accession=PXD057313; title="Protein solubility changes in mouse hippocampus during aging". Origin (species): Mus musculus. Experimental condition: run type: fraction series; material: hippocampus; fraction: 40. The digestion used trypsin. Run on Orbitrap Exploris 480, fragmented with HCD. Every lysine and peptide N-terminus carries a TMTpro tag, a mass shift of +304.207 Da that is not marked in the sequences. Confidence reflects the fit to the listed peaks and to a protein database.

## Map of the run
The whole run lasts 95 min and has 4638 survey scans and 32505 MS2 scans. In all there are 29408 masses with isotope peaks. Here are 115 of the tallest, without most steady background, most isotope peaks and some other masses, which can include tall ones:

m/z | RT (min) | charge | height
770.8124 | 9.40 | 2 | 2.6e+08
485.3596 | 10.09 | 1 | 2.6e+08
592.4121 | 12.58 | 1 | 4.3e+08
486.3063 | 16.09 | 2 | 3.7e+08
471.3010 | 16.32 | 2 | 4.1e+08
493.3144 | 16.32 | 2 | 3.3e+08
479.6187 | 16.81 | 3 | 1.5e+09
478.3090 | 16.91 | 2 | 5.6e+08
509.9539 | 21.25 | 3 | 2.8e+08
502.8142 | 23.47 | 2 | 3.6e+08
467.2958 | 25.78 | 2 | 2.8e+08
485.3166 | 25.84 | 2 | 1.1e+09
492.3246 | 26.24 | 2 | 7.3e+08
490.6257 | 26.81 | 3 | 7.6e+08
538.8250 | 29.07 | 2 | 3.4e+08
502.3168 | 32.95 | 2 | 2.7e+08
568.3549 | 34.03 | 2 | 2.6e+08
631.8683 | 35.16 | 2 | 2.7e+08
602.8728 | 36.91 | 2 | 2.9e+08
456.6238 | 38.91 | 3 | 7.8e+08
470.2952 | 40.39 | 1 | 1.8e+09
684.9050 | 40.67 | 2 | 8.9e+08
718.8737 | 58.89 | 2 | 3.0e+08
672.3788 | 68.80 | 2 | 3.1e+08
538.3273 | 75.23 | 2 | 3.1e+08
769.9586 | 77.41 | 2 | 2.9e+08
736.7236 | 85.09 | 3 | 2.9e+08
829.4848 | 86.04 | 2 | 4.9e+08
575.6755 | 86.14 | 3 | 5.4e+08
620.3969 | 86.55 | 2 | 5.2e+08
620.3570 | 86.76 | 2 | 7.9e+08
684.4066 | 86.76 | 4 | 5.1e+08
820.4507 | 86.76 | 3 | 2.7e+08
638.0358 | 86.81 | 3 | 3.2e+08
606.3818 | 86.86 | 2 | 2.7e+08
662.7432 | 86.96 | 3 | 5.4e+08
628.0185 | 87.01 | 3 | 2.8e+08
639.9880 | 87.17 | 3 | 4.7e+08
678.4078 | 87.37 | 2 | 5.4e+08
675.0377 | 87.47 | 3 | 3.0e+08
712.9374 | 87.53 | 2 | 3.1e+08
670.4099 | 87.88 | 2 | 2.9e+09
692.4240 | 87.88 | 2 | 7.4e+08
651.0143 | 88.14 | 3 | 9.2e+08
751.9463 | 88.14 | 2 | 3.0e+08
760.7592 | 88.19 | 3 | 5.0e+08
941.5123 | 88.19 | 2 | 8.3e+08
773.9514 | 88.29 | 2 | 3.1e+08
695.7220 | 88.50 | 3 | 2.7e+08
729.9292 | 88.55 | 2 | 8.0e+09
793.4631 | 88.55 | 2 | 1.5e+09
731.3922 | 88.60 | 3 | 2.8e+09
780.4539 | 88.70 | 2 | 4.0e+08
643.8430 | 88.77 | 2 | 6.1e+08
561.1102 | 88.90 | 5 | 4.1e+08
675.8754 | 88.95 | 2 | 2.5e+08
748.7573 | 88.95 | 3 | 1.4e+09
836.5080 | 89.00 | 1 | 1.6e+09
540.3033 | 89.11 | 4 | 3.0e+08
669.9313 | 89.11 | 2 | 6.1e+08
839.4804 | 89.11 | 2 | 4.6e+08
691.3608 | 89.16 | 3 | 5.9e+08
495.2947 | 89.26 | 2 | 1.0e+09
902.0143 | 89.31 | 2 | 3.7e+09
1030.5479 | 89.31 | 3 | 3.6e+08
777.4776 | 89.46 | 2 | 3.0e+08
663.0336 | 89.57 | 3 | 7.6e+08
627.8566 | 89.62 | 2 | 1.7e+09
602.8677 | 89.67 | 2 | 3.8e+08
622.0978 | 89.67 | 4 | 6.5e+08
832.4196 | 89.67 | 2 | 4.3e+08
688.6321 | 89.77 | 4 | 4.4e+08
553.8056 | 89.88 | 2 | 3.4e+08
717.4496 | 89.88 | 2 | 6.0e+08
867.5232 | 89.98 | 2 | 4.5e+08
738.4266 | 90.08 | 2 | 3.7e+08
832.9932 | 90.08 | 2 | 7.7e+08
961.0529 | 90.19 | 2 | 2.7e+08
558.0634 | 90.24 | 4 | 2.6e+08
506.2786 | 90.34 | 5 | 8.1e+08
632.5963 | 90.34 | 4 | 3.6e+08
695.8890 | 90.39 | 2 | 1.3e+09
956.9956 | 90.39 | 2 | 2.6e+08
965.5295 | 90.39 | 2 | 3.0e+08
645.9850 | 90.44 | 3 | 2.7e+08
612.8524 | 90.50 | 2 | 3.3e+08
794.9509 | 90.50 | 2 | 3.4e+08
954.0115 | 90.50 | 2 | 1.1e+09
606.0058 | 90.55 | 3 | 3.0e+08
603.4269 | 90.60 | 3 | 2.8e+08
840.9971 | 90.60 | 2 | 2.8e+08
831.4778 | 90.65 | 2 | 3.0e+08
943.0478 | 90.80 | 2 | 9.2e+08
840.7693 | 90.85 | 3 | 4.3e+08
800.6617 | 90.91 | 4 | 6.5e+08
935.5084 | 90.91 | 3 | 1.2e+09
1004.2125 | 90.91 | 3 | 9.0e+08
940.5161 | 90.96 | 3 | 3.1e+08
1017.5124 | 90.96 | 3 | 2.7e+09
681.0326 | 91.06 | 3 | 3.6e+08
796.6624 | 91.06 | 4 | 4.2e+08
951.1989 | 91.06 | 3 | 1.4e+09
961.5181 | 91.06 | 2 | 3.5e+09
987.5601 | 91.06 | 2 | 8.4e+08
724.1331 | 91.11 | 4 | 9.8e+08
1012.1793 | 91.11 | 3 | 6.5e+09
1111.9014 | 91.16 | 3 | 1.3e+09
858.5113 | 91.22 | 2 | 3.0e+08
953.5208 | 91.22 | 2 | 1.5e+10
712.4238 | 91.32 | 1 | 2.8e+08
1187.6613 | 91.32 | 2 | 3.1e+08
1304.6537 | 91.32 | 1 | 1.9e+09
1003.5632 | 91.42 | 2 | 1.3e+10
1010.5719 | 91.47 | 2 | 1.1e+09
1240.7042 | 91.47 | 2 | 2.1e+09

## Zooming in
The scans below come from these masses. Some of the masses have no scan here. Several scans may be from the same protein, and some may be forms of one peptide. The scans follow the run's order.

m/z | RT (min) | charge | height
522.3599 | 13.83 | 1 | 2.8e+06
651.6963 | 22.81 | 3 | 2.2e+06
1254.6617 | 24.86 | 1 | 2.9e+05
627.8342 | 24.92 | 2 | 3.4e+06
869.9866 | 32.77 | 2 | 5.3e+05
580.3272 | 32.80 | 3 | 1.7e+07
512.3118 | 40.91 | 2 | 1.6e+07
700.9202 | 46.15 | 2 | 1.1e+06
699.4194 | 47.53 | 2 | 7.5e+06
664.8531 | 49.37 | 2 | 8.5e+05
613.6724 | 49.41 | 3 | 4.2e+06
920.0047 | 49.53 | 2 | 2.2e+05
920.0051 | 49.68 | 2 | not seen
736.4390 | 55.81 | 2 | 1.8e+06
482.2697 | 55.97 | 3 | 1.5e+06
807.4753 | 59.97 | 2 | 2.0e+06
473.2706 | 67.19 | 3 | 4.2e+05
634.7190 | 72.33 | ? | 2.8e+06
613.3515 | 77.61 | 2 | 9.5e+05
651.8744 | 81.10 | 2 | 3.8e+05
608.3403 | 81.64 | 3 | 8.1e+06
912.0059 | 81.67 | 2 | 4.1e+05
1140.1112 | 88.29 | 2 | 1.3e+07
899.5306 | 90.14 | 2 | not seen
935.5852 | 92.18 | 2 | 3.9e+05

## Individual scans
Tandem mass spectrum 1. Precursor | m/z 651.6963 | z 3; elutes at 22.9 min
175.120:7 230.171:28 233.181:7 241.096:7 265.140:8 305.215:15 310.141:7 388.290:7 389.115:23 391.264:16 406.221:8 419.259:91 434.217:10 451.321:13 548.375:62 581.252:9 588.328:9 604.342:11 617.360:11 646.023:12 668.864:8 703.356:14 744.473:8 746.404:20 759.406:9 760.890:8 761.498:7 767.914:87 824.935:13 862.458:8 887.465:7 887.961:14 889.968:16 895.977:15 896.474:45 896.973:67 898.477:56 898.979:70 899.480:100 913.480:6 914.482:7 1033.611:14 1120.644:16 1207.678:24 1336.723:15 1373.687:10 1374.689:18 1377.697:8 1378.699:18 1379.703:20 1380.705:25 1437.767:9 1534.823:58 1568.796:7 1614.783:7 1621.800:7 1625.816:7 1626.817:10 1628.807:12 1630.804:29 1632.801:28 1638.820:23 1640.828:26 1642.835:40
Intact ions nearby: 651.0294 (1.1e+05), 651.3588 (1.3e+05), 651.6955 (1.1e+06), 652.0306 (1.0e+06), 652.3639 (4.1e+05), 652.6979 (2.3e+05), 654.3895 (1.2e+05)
Peak assignments: y1 at 451.32; y2 at 548.38; y4 at 761.50; y7 at 1033.61; y8 at 1120.64; y9 at 1207.68; y9++ at 604.34; y10 at 1336.72; y10++ at 668.86; y11 at 1437.77; y12 at 1534.82; y12++ at 767.91; b1 at 419.26; b3 at 617.36; b4 at 746.40; b11++ at 703.36; y4-NH3 at 744.47; y12-NH3++ at 759.41; a1 at 391.26; precursor-NH3+++ at 646.02; whole tag at 305.22
Rank 1: NPTESSGNTGRPK
Certainty: near certain, 99%

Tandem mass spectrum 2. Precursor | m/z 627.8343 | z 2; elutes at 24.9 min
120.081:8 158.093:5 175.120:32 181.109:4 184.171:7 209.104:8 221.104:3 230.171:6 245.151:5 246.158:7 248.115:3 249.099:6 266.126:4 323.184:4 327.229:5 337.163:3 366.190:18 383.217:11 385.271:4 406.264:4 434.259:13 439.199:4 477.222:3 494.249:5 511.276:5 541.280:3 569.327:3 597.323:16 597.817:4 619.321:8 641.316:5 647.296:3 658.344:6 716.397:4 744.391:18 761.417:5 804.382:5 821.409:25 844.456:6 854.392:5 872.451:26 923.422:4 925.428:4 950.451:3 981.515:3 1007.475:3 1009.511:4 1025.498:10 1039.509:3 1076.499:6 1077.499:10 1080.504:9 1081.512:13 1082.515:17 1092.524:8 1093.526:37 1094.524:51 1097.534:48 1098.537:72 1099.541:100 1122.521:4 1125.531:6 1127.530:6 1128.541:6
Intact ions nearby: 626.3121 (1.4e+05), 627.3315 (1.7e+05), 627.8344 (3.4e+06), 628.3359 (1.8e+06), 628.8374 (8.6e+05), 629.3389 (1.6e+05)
Peak assignments: y1 at 175.12; y2 at 246.16; y3 at 383.22; y4 at 511.28; y5 at 658.34; y6 at 821.41; b1 at 434.26; b2 at 597.32; b3 at 744.39; b4 at 872.45; b5 at 1009.51; y1-NH3 at 158.09; y3-NH3 at 366.19; y4-NH3 at 494.25; y5-NH3 at 641.32; y6-NH3 at 804.38; a1 at 406.26; a2 at 569.33; a3 at 716.40; a4 at 844.46; a5 at 981.52; precursor-NH3++ at 619.32; internal-QHA at 337.16; internal-YFQ at 439.20; imm(F) at 120.08
Rank 1: EYFQHAR
Certainty: near certain, 99%

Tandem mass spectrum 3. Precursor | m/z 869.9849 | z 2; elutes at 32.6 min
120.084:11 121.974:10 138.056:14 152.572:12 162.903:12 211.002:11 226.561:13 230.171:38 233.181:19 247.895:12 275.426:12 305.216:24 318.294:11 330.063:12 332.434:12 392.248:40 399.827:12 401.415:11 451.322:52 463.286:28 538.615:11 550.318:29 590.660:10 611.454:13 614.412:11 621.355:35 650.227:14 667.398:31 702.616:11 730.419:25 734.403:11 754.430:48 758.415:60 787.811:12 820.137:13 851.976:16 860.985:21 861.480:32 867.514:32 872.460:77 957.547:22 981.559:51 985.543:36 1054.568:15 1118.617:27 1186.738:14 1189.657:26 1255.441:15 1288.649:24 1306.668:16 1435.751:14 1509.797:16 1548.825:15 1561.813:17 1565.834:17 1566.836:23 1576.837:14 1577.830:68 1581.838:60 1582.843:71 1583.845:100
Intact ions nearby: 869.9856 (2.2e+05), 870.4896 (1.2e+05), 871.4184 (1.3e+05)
Peak assignments: y1 at 451.32; y3 at 667.40; y4 at 754.43; y5 at 867.51; y6 at 981.56; y7 at 1118.62; y8 at 1189.66; b1 at 392.25; b2 at 463.29; b3 at 550.32; b4 at 621.36; b5 at 758.42; b6 at 872.46; b7 at 985.54; b10 at 1288.65; b8-H2O at 1054.57; a5 at 730.42; a7 at 957.55; precursor-H2O++ at 860.99; precursor-NH3++ at 861.48; whole tag at 305.22
Rank 1: SASAHNLSSEK
Certainty: near certain, 99%

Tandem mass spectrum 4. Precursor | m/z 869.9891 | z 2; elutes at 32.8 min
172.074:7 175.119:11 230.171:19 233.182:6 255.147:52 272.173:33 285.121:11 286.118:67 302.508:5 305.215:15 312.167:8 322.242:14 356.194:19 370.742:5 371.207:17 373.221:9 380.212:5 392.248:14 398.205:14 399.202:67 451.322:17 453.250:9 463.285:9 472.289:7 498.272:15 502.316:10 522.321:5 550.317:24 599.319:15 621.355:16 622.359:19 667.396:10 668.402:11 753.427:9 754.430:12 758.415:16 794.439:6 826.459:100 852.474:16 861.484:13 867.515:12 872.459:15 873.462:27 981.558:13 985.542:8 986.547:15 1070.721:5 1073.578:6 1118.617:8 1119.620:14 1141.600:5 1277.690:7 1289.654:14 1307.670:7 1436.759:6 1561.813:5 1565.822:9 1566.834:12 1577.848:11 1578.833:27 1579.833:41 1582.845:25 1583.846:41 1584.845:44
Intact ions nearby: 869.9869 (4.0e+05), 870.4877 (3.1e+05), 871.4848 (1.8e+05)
Same precursor as scan 3 and at about the same time. The peaks in common include scan 3's b6, b7, y1, y3, y4, y5, y6 and y7.
Peak assignments: y1 at 451.32; y3 at 667.40; y4 at 754.43; y5 at 867.52; y6 at 981.56; y7 at 1118.62; b1 at 392.25; b2 at 463.29; b3 at 550.32; b4 at 621.36; b5 at 758.42; b6 at 872.46; b7 at 985.54; b9-H2O at 1141.60; a3 at 522.32; whole tag at 305.22
Rank 1: SASAHNLSSEK
Certainty: near certain, 99%

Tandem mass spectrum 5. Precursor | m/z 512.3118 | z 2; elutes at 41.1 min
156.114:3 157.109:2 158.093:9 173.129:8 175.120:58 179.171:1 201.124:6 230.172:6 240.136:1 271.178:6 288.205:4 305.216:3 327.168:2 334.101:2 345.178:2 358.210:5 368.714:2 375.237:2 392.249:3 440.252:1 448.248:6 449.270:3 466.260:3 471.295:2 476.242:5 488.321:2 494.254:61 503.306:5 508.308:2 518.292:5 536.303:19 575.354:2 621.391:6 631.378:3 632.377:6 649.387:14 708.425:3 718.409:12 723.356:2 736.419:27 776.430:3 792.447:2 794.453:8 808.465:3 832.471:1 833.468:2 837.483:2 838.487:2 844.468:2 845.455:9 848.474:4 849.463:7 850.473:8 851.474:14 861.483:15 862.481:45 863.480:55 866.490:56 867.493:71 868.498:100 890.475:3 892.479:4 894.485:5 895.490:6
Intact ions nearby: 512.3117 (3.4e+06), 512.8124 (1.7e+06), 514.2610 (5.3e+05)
Peak assignments: y1 at 175.12; y2 at 288.21; y3 at 375.24; y4 at 488.32; y5 at 575.35; y6 at 632.38; b1 at 392.25; b2 at 449.27; b3 at 536.30; b4 at 649.39; b5 at 736.42; y1-H2O at 157.11; y1-NH3 at 158.09; y2-NH3 at 271.18; y3-NH3 at 358.21; y4-NH3 at 471.30; b3-H2O at 518.29; b4-H2O at 631.38; b5-H2O at 718.41; a3 at 508.31; a4 at 621.39; a5 at 708.43; precursor-H2O++ at 503.31; internal-GSLS at 345.18; whole tag at 305.22
Rank 1: SGSLSIR
Certainty: near certain, 99%

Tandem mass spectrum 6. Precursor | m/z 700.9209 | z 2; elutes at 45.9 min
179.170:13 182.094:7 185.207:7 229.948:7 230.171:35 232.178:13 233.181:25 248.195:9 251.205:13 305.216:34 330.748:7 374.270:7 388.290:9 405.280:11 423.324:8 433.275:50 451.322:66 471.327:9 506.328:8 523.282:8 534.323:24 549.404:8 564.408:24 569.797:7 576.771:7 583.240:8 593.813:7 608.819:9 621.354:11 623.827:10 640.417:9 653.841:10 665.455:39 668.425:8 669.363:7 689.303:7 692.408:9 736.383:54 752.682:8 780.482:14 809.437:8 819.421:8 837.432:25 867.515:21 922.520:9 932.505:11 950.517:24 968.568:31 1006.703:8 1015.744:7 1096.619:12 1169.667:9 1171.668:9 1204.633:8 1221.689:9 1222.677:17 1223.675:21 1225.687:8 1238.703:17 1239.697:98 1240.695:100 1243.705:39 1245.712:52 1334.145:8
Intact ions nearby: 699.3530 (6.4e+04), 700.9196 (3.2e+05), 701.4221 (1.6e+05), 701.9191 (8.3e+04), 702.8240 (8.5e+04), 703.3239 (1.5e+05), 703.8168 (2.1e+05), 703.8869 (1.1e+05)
Peak assignments: y1 at 451.32; y2 at 564.41; y3 at 665.46; y4 at 780.48; y5 at 867.52; y6 at 968.57; b1 at 433.28; b2 at 534.32; b3 at 621.35; b4 at 736.38; b5 at 837.43; b6 at 950.52; b5-H2O at 819.42; b6-H2O at 932.51; a1 at 405.28; a2 at 506.33; a5 at 809.44; a6 at 922.52; precursor-NH3++ at 692.41; whole tag at 305.22
Rank 1: QTSDTLK
Certainty: near certain, 99%

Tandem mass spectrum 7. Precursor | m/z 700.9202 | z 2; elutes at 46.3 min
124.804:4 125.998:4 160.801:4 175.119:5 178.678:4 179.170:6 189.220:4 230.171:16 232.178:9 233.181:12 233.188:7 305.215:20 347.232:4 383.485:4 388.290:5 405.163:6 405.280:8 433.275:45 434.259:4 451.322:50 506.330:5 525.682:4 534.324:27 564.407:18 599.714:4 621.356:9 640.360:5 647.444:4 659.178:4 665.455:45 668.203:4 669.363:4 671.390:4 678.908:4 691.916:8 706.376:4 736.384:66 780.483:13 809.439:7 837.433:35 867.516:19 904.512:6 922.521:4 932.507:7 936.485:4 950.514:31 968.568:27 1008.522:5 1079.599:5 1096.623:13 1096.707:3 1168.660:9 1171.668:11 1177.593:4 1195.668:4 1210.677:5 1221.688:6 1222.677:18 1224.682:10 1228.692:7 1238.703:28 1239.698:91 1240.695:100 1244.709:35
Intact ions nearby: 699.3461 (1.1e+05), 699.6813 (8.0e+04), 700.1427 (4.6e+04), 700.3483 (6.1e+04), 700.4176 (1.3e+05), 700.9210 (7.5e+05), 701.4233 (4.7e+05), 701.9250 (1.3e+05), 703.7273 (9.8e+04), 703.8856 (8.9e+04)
The same precursor as scan 6 and at about the same time. Recurring here: scan 6's b5, b6, y1, y2, y3, y4, y5 and y6.
Peak assignments: y1 at 451.32; y2 at 564.41; y3 at 665.46; y4 at 780.48; y5 at 867.52; y5++ at 434.26; y6 at 968.57; b1 at 433.28; b2 at 534.32; b3 at 621.36; b4 at 736.38; b5 at 837.43; b6 at 950.51; y3-H2O at 647.44; b6-H2O at 932.51; a1 at 405.28; a2 at 506.33; a5 at 809.44; a6 at 922.52; precursor-H2O++ at 691.92; internal-TSDT at 405.16; whole tag at 305.22
Rank 1: QTSDTLK
Certainty: near certain, 99%

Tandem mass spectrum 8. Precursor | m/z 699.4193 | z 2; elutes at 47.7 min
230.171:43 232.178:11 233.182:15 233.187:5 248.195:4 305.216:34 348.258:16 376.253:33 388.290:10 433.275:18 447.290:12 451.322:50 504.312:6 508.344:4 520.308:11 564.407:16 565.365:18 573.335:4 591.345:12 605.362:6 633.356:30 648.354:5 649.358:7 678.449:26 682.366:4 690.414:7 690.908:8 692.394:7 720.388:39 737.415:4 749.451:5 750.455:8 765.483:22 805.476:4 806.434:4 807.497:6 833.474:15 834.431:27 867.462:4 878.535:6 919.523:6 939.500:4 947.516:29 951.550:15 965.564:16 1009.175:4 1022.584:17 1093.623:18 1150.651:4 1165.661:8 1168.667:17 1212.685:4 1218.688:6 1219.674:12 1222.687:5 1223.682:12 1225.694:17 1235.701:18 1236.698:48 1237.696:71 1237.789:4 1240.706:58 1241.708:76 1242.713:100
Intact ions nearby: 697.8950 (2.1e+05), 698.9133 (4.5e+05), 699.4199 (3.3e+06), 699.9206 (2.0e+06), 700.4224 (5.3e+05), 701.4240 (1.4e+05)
Peak assignments: y1 at 451.32; y2 at 564.41; y3 at 678.45; y4 at 765.48; y6 at 951.55; y7 at 1022.58; b1 at 376.25; b2 at 447.29; b3 at 504.31; b4 at 633.36; b5 at 720.39; b6 at 834.43; b7 at 947.52; a1 at 348.26; a4 at 605.36; a5 at 692.39; a6 at 806.43; a7 at 919.52; precursor-H2O++ at 690.41; precursor-NH3++ at 690.91; whole tag at 305.22
Rank 1: AAGESNLK
Certainty: very likely, 95%

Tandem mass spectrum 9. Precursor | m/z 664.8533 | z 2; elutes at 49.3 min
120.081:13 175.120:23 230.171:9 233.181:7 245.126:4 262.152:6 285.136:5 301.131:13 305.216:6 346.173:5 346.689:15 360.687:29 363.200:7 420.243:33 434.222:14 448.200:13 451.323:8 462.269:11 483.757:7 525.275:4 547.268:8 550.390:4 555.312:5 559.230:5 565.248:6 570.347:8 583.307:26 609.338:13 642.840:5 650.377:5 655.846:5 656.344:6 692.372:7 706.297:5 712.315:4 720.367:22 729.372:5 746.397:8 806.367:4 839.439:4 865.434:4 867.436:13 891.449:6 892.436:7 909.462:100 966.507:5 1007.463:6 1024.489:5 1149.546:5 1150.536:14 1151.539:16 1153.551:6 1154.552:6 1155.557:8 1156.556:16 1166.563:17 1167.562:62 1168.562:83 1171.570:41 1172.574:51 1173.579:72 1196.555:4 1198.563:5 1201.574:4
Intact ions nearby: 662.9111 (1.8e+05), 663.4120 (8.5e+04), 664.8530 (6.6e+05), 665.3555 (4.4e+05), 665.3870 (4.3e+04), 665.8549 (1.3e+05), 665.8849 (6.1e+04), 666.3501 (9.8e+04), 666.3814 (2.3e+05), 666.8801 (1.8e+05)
Peak assignments: y1 at 175.12; y2 at 262.15; y3 at 363.20; y4 at 462.27; y5 at 609.34; y6 at 746.40; y7 at 909.46; b1 at 420.24; b2 at 583.31; b3 at 720.37; b4 at 867.44; b4++ at 434.22; b5 at 966.51; b5++ at 483.76; y2-NH3 at 245.13; y3-NH3 at 346.17; y6-NH3 at 729.37; y7-H2O at 891.45; y7-NH3 at 892.44; b6-H2O++ at 525.28; a2 at 555.31; a3 at 692.37; a4 at 839.44; precursor-H2O++ at 655.85; precursor-NH3++ at 656.34; internal-YHF at 448.20; internal-YHFV at 547.27; imm(F) at 120.08; whole tag at 305.22
Rank 1: DYHFVTSR
Certainty: near certain, 99%

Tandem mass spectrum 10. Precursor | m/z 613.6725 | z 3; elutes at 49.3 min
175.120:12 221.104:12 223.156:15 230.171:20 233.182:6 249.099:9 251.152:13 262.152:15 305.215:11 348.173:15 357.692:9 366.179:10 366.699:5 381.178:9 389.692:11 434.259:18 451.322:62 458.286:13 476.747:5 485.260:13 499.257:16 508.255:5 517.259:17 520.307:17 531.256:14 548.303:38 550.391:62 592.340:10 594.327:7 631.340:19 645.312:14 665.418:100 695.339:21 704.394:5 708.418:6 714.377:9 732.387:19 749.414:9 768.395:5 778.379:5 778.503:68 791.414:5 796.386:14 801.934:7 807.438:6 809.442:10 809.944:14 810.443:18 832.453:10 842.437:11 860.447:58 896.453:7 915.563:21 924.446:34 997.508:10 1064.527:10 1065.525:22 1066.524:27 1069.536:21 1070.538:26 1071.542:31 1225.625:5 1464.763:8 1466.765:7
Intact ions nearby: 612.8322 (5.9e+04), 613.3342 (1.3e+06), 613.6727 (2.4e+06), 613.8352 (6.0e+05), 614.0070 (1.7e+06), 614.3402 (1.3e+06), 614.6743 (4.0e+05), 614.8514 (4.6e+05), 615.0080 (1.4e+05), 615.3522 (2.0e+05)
Peak assignments: y1 at 451.32; y2 at 550.39; y3 at 665.42; y4 at 778.50; y5 at 915.56; y5++ at 458.29; b1 at 434.26; b2 at 548.30; b3 at 695.34; b4 at 796.39; b5 at 924.45; b6++ at 531.26; b8++ at 645.31; b3-CH4SO at 631.34; b4-CH4SO at 732.39; b4-H2O at 778.38; b5-CH4SO at 860.45; b6-CH4SO at 997.51; b8-CH4SO at 1225.63; a2 at 520.31; a4 at 768.40; a5 at 896.45; precursor-CH4SO+++ at 592.34; internal-HL-CO at 223.16; internal-HL at 251.15; internal-HLD at 366.18; whole tag at 305.22
Rank 1: ENM(ox)TQHLDVK
Certainty: near certain, 99%

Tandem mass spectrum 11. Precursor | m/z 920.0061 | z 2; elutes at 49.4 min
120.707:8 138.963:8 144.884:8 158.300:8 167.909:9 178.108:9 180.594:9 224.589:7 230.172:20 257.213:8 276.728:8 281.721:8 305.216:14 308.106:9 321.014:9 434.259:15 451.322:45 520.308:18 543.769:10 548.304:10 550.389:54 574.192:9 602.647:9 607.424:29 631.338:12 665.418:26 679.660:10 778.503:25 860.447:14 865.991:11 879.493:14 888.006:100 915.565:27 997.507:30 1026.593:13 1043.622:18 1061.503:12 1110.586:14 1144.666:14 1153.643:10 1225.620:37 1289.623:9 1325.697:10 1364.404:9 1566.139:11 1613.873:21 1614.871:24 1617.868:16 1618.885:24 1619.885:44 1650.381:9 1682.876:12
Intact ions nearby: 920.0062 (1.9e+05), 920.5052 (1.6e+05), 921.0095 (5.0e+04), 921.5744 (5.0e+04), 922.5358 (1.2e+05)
The same neutral mass as scan 10, in a different charge state and at about the same time. Shared peaks include that scan's b1, b2, y1, y2, y3, y4 and y5.
Peak assignments: y1 at 451.32; y2 at 550.39; y3 at 665.42; y4 at 778.50; y5 at 915.57; y6 at 1043.62; y7 at 1144.67; b1 at 434.26; b2 at 548.30; b6 at 1061.50; b8 at 1289.62; y6-NH3 at 1026.59; b3-CH4SO at 631.34; b5-CH4SO at 860.45; b6-CH4SO at 997.51; b7-CH4SO at 1110.59; b8-CH4SO at 1225.62; a2 at 520.31; precursor-CH4SO++ at 888.01; whole tag at 305.22
Rank 1: ENM(ox)TQHLDVK
Certainty: near certain, 99%

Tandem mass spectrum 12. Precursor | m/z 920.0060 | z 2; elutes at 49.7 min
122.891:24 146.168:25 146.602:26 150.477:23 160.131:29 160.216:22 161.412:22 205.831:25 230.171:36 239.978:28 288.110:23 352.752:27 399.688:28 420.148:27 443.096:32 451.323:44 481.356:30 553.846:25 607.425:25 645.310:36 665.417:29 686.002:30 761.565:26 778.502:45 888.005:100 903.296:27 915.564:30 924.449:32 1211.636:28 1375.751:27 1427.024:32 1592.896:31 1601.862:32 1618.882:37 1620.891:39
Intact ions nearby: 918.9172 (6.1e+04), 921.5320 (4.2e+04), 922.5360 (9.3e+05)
The same precursor as scan 11 and at about the same time. The peaks in common include that scan's y1, y3, y4 and y5.
Peak assignments: y1 at 451.32; y3 at 665.42; y4 at 778.50; y5 at 915.56; b5 at 924.45; b8++ at 645.31; precursor-CH4SO++ at 888.01
Rank 1: ENM(ox)TQHLDVK
Certainty: near certain, 99%

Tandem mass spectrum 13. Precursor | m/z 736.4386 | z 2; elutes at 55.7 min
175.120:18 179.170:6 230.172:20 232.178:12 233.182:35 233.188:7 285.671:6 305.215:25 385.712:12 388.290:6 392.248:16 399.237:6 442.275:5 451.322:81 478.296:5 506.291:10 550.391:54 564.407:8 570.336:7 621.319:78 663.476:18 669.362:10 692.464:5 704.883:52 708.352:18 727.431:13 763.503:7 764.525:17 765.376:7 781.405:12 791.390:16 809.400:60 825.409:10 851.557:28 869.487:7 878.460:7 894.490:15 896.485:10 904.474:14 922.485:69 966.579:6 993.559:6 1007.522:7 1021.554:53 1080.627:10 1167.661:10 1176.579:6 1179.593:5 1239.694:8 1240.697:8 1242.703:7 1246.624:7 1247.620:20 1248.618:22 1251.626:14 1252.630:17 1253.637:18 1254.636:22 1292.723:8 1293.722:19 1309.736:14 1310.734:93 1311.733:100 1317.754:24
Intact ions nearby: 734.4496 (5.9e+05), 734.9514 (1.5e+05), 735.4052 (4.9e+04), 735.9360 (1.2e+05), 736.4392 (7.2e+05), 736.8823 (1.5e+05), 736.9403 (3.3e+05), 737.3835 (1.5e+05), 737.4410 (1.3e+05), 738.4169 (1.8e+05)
Peak assignments: y1 at 451.32; y2 at 550.39; y3 at 663.48; y4 at 764.53; y5 at 851.56; y6 at 966.58; y7 at 1080.63; b1 at 392.25; b2 at 506.29; b3 at 621.32; b4 at 708.35; b5 at 809.40; b6 at 922.49; b7 at 1021.55; b5-H2O at 791.39; b6-H2O at 904.47; a2 at 478.30; a5 at 781.41; a6 at 894.49; a7 at 993.56; precursor-H2O++ at 727.43; whole tag at 305.22
Rank 1: SNDSTIVK
Certainty: near certain, 99%

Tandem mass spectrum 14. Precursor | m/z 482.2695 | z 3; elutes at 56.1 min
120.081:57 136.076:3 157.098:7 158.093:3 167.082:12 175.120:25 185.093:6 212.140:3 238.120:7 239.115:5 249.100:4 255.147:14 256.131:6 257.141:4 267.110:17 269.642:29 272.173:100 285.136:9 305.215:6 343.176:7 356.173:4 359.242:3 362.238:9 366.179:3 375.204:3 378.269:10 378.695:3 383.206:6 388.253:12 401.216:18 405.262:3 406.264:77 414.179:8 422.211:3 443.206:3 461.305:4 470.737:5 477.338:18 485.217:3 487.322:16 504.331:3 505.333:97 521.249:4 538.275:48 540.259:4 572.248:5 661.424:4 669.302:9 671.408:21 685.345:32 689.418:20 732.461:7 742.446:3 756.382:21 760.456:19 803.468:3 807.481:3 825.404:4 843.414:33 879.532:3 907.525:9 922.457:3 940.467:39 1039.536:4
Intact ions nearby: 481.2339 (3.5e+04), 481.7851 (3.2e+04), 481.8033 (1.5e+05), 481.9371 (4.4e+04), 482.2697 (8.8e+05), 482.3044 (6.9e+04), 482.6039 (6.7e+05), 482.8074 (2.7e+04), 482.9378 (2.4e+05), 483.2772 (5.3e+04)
Peak assignments: y1 at 175.12; y2 at 272.17; y3 at 401.22; y4 at 538.28; y4++ at 269.64; y5 at 685.35; y5++ at 343.18; y6 at 756.38; y6++ at 378.70; y7 at 843.41; y7++ at 422.21; y8 at 940.47; y8++ at 470.74; y9 at 1039.54; b1 at 406.26; b2 at 505.33; b4 at 689.42; b5 at 760.46; b6 at 907.53; y1-NH3 at 158.09; y2-NH3 at 255.15; y3-H2O at 383.21; y4-NH3 at 521.25; y7-H2O at 825.40; y8-H2O at 922.46; b2-H2O at 487.32; b4-H2O at 671.41; b5-H2O at 742.45; a1 at 378.27; a2 at 477.34; a4 at 661.42; a5 at 732.46; a6 at 879.53; internal-PS-CO at 157.10; internal-PS-H2O at 167.08; internal-PS at 185.09; internal-PSA-H2O at 238.12; internal-HE-CO at 239.12; internal-HE-H2O at 249.10; internal-PSA at 256.13; internal-FH-CO at 257.14; internal-HE at 267.11; internal-FH at 285.14; internal-AFH at 356.17; internal-FHE at 414.18; internal-SAFH at 443.21; internal-AFHE at 485.22; internal-PSAFH at 540.26; internal-PSAFHE at 669.30; imm(F) at 120.08; whole tag at 305.22
Rank 1: TVPSAFHEPR
Certainty: near certain, 99%

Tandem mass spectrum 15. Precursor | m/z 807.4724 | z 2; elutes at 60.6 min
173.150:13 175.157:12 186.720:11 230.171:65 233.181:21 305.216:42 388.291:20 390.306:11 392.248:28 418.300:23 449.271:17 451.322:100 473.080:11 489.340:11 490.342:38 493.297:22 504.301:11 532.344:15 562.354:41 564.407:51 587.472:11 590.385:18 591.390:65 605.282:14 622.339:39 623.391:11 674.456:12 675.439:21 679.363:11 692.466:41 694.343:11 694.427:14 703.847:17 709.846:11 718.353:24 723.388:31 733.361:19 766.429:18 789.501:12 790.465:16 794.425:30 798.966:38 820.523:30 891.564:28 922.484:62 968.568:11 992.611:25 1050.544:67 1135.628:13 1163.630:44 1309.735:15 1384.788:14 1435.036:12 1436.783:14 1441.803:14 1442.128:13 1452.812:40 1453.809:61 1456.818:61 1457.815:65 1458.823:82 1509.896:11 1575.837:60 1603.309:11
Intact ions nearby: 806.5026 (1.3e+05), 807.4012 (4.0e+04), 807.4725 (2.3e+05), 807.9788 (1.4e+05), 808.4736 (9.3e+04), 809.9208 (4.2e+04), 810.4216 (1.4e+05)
Peak assignments: y1 at 451.32; y2 at 564.41; y3 at 692.47; y4 at 820.52; y5 at 891.56; y6 at 992.61; b1 at 392.25; b2 at 493.30; b3 at 622.34; b4 at 723.39; b5 at 794.43; b6 at 922.48; b7 at 1050.54; b8 at 1163.63; y3-H2O at 674.46; y3-NH3 at 675.44; a5 at 766.43; a8 at 1135.63; precursor-NH3++ at 798.97; whole tag at 305.22
Rank 1: STETAQQLK
Certainty: near certain, 99%

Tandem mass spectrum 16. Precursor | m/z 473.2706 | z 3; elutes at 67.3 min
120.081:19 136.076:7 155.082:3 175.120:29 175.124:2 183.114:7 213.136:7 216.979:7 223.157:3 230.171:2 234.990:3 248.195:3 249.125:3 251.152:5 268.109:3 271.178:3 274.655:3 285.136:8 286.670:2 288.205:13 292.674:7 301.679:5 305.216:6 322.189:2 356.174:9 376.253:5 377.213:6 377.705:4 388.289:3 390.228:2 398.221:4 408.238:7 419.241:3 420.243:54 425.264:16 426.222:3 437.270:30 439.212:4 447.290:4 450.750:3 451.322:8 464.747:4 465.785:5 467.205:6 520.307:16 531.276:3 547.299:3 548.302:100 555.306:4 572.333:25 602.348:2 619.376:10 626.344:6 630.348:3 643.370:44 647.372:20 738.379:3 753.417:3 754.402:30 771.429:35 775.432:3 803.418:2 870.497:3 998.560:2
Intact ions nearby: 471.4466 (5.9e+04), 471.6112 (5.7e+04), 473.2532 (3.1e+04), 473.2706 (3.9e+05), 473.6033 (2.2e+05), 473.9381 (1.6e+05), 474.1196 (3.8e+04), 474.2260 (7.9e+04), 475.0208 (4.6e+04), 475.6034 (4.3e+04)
Peak assignments: y1 at 175.12; y2 at 288.21; y3 at 425.26; y3++ at 213.14; y4 at 572.33; y4++ at 286.67; y5 at 643.37; y5++ at 322.19; y6 at 771.43; y7 at 870.50; y8 at 998.56; b1 at 420.24; b2 at 548.30; b3 at 647.37; b4 at 775.43; y2-NH3 at 271.18; y3-NH3 at 408.24; y4-NH3 at 555.31; y5-NH3 at 626.34; y6-NH3 at 754.40; y6-NH3++ at 377.71; b2-NH3 at 531.28; b3-NH3 at 630.35; a2 at 520.31; a3 at 619.38; internal-HL-CO at 223.16; internal-HL at 251.15; internal-FH at 285.14; internal-AFH at 356.17; internal-FHL at 398.22; imm(F) at 120.08; whole tag at 305.22
Rank 1: DQVQAFHLR
Certainty: near certain, 99%

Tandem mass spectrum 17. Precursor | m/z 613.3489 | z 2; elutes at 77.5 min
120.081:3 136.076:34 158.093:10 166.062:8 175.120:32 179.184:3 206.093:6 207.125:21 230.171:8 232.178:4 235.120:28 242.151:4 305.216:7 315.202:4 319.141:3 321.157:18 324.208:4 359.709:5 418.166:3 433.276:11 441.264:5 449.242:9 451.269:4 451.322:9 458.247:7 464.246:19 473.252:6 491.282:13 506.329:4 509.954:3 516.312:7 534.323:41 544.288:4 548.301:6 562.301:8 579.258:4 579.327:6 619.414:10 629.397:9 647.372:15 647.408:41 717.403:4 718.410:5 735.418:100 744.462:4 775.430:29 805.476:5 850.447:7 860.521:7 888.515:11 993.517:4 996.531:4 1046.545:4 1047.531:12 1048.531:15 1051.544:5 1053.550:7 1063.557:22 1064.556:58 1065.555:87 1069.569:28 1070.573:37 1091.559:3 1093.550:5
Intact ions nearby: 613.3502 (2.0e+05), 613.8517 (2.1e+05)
Peak assignments: y1 at 175.12; y3 at 451.27; y5 at 579.33; y7 at 735.42; y8 at 850.45; b2 at 491.28; b3 at 548.30; b4 at 647.37; b5 at 718.41; b6 at 775.43; b7 at 888.52; y1-NH3 at 158.09; y2-NH3 at 321.16; y5-NH3 at 562.30; a7 at 860.52; internal-AGL at 242.15; imm(Y) at 136.08; whole tag at 305.22
Rank 1: ADGVAGLYR
Certainty: near certain, 99%

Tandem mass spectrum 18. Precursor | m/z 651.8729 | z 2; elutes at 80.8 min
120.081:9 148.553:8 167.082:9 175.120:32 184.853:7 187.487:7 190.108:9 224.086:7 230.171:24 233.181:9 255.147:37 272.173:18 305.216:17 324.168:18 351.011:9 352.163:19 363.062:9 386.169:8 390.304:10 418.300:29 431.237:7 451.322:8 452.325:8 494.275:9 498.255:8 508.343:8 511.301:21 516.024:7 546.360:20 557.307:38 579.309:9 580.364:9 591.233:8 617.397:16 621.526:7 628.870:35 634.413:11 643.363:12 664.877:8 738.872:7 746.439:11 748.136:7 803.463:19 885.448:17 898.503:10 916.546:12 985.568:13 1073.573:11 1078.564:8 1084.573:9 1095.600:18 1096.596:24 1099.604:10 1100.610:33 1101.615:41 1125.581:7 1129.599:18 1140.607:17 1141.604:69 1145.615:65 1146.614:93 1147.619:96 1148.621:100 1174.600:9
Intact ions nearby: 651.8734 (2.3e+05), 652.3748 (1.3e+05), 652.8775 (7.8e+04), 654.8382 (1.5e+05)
Peak assignments: y1 at 175.12; y5 at 557.31; y9 at 885.45; b1 at 418.30; b3 at 546.36; b4 at 617.40; b5 at 746.44; a1 at 390.30; precursor-NH3++ at 643.36; whole tag at 305.22
Rank 1: LAGAELPGDR
Certainty: very likely, 85%

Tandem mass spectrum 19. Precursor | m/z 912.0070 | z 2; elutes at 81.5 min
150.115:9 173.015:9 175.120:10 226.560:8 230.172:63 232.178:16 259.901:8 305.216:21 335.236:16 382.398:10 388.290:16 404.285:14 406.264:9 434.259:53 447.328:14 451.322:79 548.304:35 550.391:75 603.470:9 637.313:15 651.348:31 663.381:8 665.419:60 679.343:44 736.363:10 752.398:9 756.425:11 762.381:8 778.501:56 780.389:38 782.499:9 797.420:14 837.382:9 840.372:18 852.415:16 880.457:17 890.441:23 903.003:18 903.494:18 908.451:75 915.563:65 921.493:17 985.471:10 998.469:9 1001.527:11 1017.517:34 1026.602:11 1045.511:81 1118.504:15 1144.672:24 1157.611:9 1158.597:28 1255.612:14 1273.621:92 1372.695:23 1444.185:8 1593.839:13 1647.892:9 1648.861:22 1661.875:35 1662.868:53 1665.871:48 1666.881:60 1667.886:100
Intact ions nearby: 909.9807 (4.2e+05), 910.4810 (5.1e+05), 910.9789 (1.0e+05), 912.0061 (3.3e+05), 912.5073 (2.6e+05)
Against scan 10, this peptide measures about 16.00 Da lighter. Shared peaks include that scan's b1, b2, y1, y2, y3, y4 and y5. Moved by the same mass, divided by the ion's charge: scan 10's b3 to 679.34, b4 to 780.39, b5 to 908.45, b8++ to 637.31.
Peak assignments: y1 at 451.32; y2 at 550.39; y3 at 665.42; y4 at 778.50; y5 at 915.56; y7 at 1144.67; b1 at 434.26; b2 at 548.30; b3 at 679.34; b4 at 780.39; b5 at 908.45; b6 at 1045.51; b7 at 1158.60; b8 at 1273.62; b8++ at 637.31; b9 at 1372.70; y6-NH3 at 1026.60; b4-H2O at 762.38; b5-H2O at 890.44; b8-H2O at 1255.61; a1 at 406.26; a3 at 651.35; a4 at 752.40; a5 at 880.46; a6 at 1017.52; precursor-H2O++ at 903.00; precursor-NH3++ at 903.49; whole tag at 305.22
Rank 1: ENMTQHLDVK
Certainty: near certain, 99%

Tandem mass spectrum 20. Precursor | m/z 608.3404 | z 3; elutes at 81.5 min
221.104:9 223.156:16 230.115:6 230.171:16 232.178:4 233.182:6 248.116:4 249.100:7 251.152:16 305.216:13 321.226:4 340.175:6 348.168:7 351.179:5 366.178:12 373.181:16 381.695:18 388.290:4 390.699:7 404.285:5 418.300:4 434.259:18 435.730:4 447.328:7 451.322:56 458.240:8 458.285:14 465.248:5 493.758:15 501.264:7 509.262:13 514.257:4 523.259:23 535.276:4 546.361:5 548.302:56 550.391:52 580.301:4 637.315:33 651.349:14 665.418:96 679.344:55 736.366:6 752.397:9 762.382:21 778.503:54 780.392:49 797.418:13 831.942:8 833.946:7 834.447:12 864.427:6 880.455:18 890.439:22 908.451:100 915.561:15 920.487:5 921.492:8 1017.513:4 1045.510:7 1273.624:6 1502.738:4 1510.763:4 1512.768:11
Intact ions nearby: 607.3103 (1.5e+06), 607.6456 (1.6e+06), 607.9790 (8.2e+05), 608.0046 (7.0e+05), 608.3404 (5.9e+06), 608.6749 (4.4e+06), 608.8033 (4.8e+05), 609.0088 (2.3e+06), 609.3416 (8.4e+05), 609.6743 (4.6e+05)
The same neutral mass as scan 19, at another charge and at about the same time. Shared peaks include that scan's b6, b8, b8++, y1, y2, y3, y4 and y5.
Peak assignments: y1 at 451.32; y2 at 550.39; y3 at 665.42; y4 at 778.50; y5 at 915.56; y5++ at 458.29; b1 at 434.26; b2 at 548.30; b3 at 679.34; b4 at 780.39; b5 at 908.45; b6 at 1045.51; b6++ at 523.26; b8 at 1273.62; b8++ at 637.32; b4-H2O at 762.38; b5-H2O at 890.44; b6-H2O++ at 514.26; a3 at 651.35; a4 at 752.40; a5 at 880.46; a6 at 1017.51; internal-HL-CO at 223.16; internal-TQ at 230.12; internal-HL at 251.15; internal-HLD at 366.18; internal-HLDV at 465.25; whole tag at 305.22
Rank 1: ENMTQHLDVK
Certainty: near certain, 99%

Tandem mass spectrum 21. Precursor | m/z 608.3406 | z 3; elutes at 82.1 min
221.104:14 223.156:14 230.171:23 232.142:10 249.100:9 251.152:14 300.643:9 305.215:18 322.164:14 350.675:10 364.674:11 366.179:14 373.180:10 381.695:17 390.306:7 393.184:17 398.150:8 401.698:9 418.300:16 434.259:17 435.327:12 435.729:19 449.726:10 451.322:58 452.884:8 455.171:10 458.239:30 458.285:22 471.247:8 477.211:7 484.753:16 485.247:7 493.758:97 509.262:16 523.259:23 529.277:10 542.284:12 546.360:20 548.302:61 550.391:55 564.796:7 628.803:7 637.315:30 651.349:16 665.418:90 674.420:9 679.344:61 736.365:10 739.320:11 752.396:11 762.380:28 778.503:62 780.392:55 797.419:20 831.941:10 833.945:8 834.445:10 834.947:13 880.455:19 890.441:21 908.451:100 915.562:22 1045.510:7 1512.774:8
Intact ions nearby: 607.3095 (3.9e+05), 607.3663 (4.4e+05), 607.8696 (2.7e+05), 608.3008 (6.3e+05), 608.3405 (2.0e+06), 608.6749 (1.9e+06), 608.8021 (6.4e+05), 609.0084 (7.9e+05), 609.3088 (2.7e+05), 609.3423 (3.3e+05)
Same neutral mass as scan 19, in a different charge state. Recurring here: scan 19's b5, b6, b8++, y1, y2, y3, y4 and y5.
Peak assignments: y1 at 451.32; y2 at 550.39; y3 at 665.42; y4 at 778.50; y5 at 915.56; y5++ at 458.29; b1 at 434.26; b2 at 548.30; b3 at 679.34; b4 at 780.39; b5 at 908.45; b6 at 1045.51; b6++ at 523.26; b8++ at 637.32; b4-H2O at 762.38; b5-H2O at 890.44; b8-NH3++ at 628.80; a3 at 651.35; a4 at 752.40; a5 at 880.46; internal-HL-CO at 223.16; internal-HL at 251.15; internal-HLD at 366.18; whole tag at 305.22
Rank 1: ENMTQHLDVK
Certainty: near certain, 99%

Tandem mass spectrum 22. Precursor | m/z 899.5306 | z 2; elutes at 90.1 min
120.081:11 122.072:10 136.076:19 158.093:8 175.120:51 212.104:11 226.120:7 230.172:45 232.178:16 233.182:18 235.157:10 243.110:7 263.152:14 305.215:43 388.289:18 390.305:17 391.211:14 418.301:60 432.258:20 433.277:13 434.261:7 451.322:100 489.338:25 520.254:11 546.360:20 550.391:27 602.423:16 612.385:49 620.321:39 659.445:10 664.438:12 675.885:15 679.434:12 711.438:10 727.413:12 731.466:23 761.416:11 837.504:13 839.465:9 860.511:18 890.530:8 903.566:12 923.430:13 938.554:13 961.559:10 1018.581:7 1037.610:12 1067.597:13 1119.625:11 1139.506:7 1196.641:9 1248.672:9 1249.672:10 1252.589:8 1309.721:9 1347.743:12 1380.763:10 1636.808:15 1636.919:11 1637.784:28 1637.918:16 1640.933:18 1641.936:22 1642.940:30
Peak assignments: y1 at 451.32; y2 at 550.39; y3 at 679.43; y5 at 837.50; y6 at 938.55; y7 at 1067.60; y8 at 1196.64; y9 at 1309.72; y10 at 1380.76; b1 at 418.30; b2 at 489.34; b3 at 602.42; b4 at 731.47; b5 at 860.51; b6 at 961.56; b7 at 1018.58; b8 at 1119.63; b9 at 1248.67; b10 at 1347.74; a1 at 390.31; precursor-H2O++ at 890.53; whole tag at 305.22; b9 13C at 1249.67
Rank 1: LALEETGTEVK
Certainty: near certain, 99%

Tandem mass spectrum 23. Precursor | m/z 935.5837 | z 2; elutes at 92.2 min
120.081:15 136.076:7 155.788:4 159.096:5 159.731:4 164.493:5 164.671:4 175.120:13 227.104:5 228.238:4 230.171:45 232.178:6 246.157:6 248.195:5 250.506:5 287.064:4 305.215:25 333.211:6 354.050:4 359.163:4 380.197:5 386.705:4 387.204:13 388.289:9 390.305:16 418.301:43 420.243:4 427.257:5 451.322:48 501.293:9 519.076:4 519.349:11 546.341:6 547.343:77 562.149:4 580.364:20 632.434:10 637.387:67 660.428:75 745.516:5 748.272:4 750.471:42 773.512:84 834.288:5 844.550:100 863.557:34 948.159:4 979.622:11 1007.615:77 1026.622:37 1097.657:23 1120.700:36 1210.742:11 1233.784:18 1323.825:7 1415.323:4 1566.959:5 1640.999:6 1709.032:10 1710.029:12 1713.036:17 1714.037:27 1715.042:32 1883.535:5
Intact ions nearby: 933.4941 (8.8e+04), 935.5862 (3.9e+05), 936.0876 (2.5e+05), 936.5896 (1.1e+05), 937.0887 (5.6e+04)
Peak assignments: y1 at 451.32; y2 at 580.36; y3 at 637.39; y4 at 750.47; y5 at 863.56; y6 at 1026.62; y7 at 1097.66; y8 at 1210.74; y9 at 1323.83; b1 at 418.30; b2 at 547.34; b3 at 660.43; b4 at 773.51; b5 at 844.55; b6 at 1007.62; b7 at 1120.70; b8 at 1233.78; a1 at 390.31; a2 at 519.35; a3 at 632.43; a4 at 745.52; a6 at 979.62; internal-ELLA at 427.26; imm(Y) at 136.08; whole tag at 305.22
Rank 1: LELLAYLLGEK
Certainty: near certain, 99%

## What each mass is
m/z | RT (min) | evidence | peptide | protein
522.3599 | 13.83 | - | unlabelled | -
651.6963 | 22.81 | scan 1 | NPTESSGNTGRPK | Gpr158
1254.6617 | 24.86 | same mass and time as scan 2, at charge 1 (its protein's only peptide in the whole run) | EYFQHAR | Phyhip (rests on one peptide)
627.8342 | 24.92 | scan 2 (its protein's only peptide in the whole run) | EYFQHAR | Phyhip (rests on one peptide)
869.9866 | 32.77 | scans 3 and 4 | SASAHNLSSEK | Gpr158
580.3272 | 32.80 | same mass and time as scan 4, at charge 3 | SASAHNLSSEK | Gpr158
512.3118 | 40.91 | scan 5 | SGSLSIR | Rasal1
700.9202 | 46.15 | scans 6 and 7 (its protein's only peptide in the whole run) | QTSDTLK | Zkscan16 (rests on one peptide)
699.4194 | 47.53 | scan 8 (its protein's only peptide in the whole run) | AAGESNLK | Aldh1b1 (rests on one peptide)
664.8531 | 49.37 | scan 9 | DYHFVTSR | Dlg1
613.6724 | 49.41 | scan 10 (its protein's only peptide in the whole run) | ENM(ox)TQHLDVK | Atp2b4 (rests on one peptide)
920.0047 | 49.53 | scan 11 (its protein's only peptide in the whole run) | ENM(ox)TQHLDVK | Atp2b4 (rests on one peptide)
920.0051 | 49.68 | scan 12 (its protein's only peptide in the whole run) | ENM(ox)TQHLDVK | Atp2b4 (rests on one peptide)
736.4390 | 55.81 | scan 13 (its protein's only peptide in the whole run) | SNDSTIVK | Dock10 (rests on one peptide)
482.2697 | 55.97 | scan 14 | TVPSAFHEPR | Gpr158
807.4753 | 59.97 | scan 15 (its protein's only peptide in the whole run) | STETAQQLK | Nelfa (rests on one peptide)
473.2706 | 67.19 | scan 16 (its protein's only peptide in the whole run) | DQVQAFHLR | Cfap74 (rests on one peptide)
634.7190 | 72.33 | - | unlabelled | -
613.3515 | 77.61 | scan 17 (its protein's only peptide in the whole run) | ADGVAGLYR | Slc25a44 (rests on one peptide)
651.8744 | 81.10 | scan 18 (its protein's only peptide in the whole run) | LAGAELPGDR | Sts (rests on one peptide)
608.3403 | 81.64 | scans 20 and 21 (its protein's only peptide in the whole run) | ENMTQHLDVK | Atp2b4 (rests on one peptide)
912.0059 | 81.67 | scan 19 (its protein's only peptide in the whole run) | ENMTQHLDVK | Atp2b4 (rests on one peptide)
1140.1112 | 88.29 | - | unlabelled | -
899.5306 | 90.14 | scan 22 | LALEETGTEVK | Ncdn
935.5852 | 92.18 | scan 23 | LELLAYLLGEK | Gstk1

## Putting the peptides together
- Scans 1, 3, 4 and 14: 3 peptides of Metabotropic glycine receptor (Gpr158, Q8C419). These scans cover residues 602-611, 791-803 and 879-889 of its 1200 residues.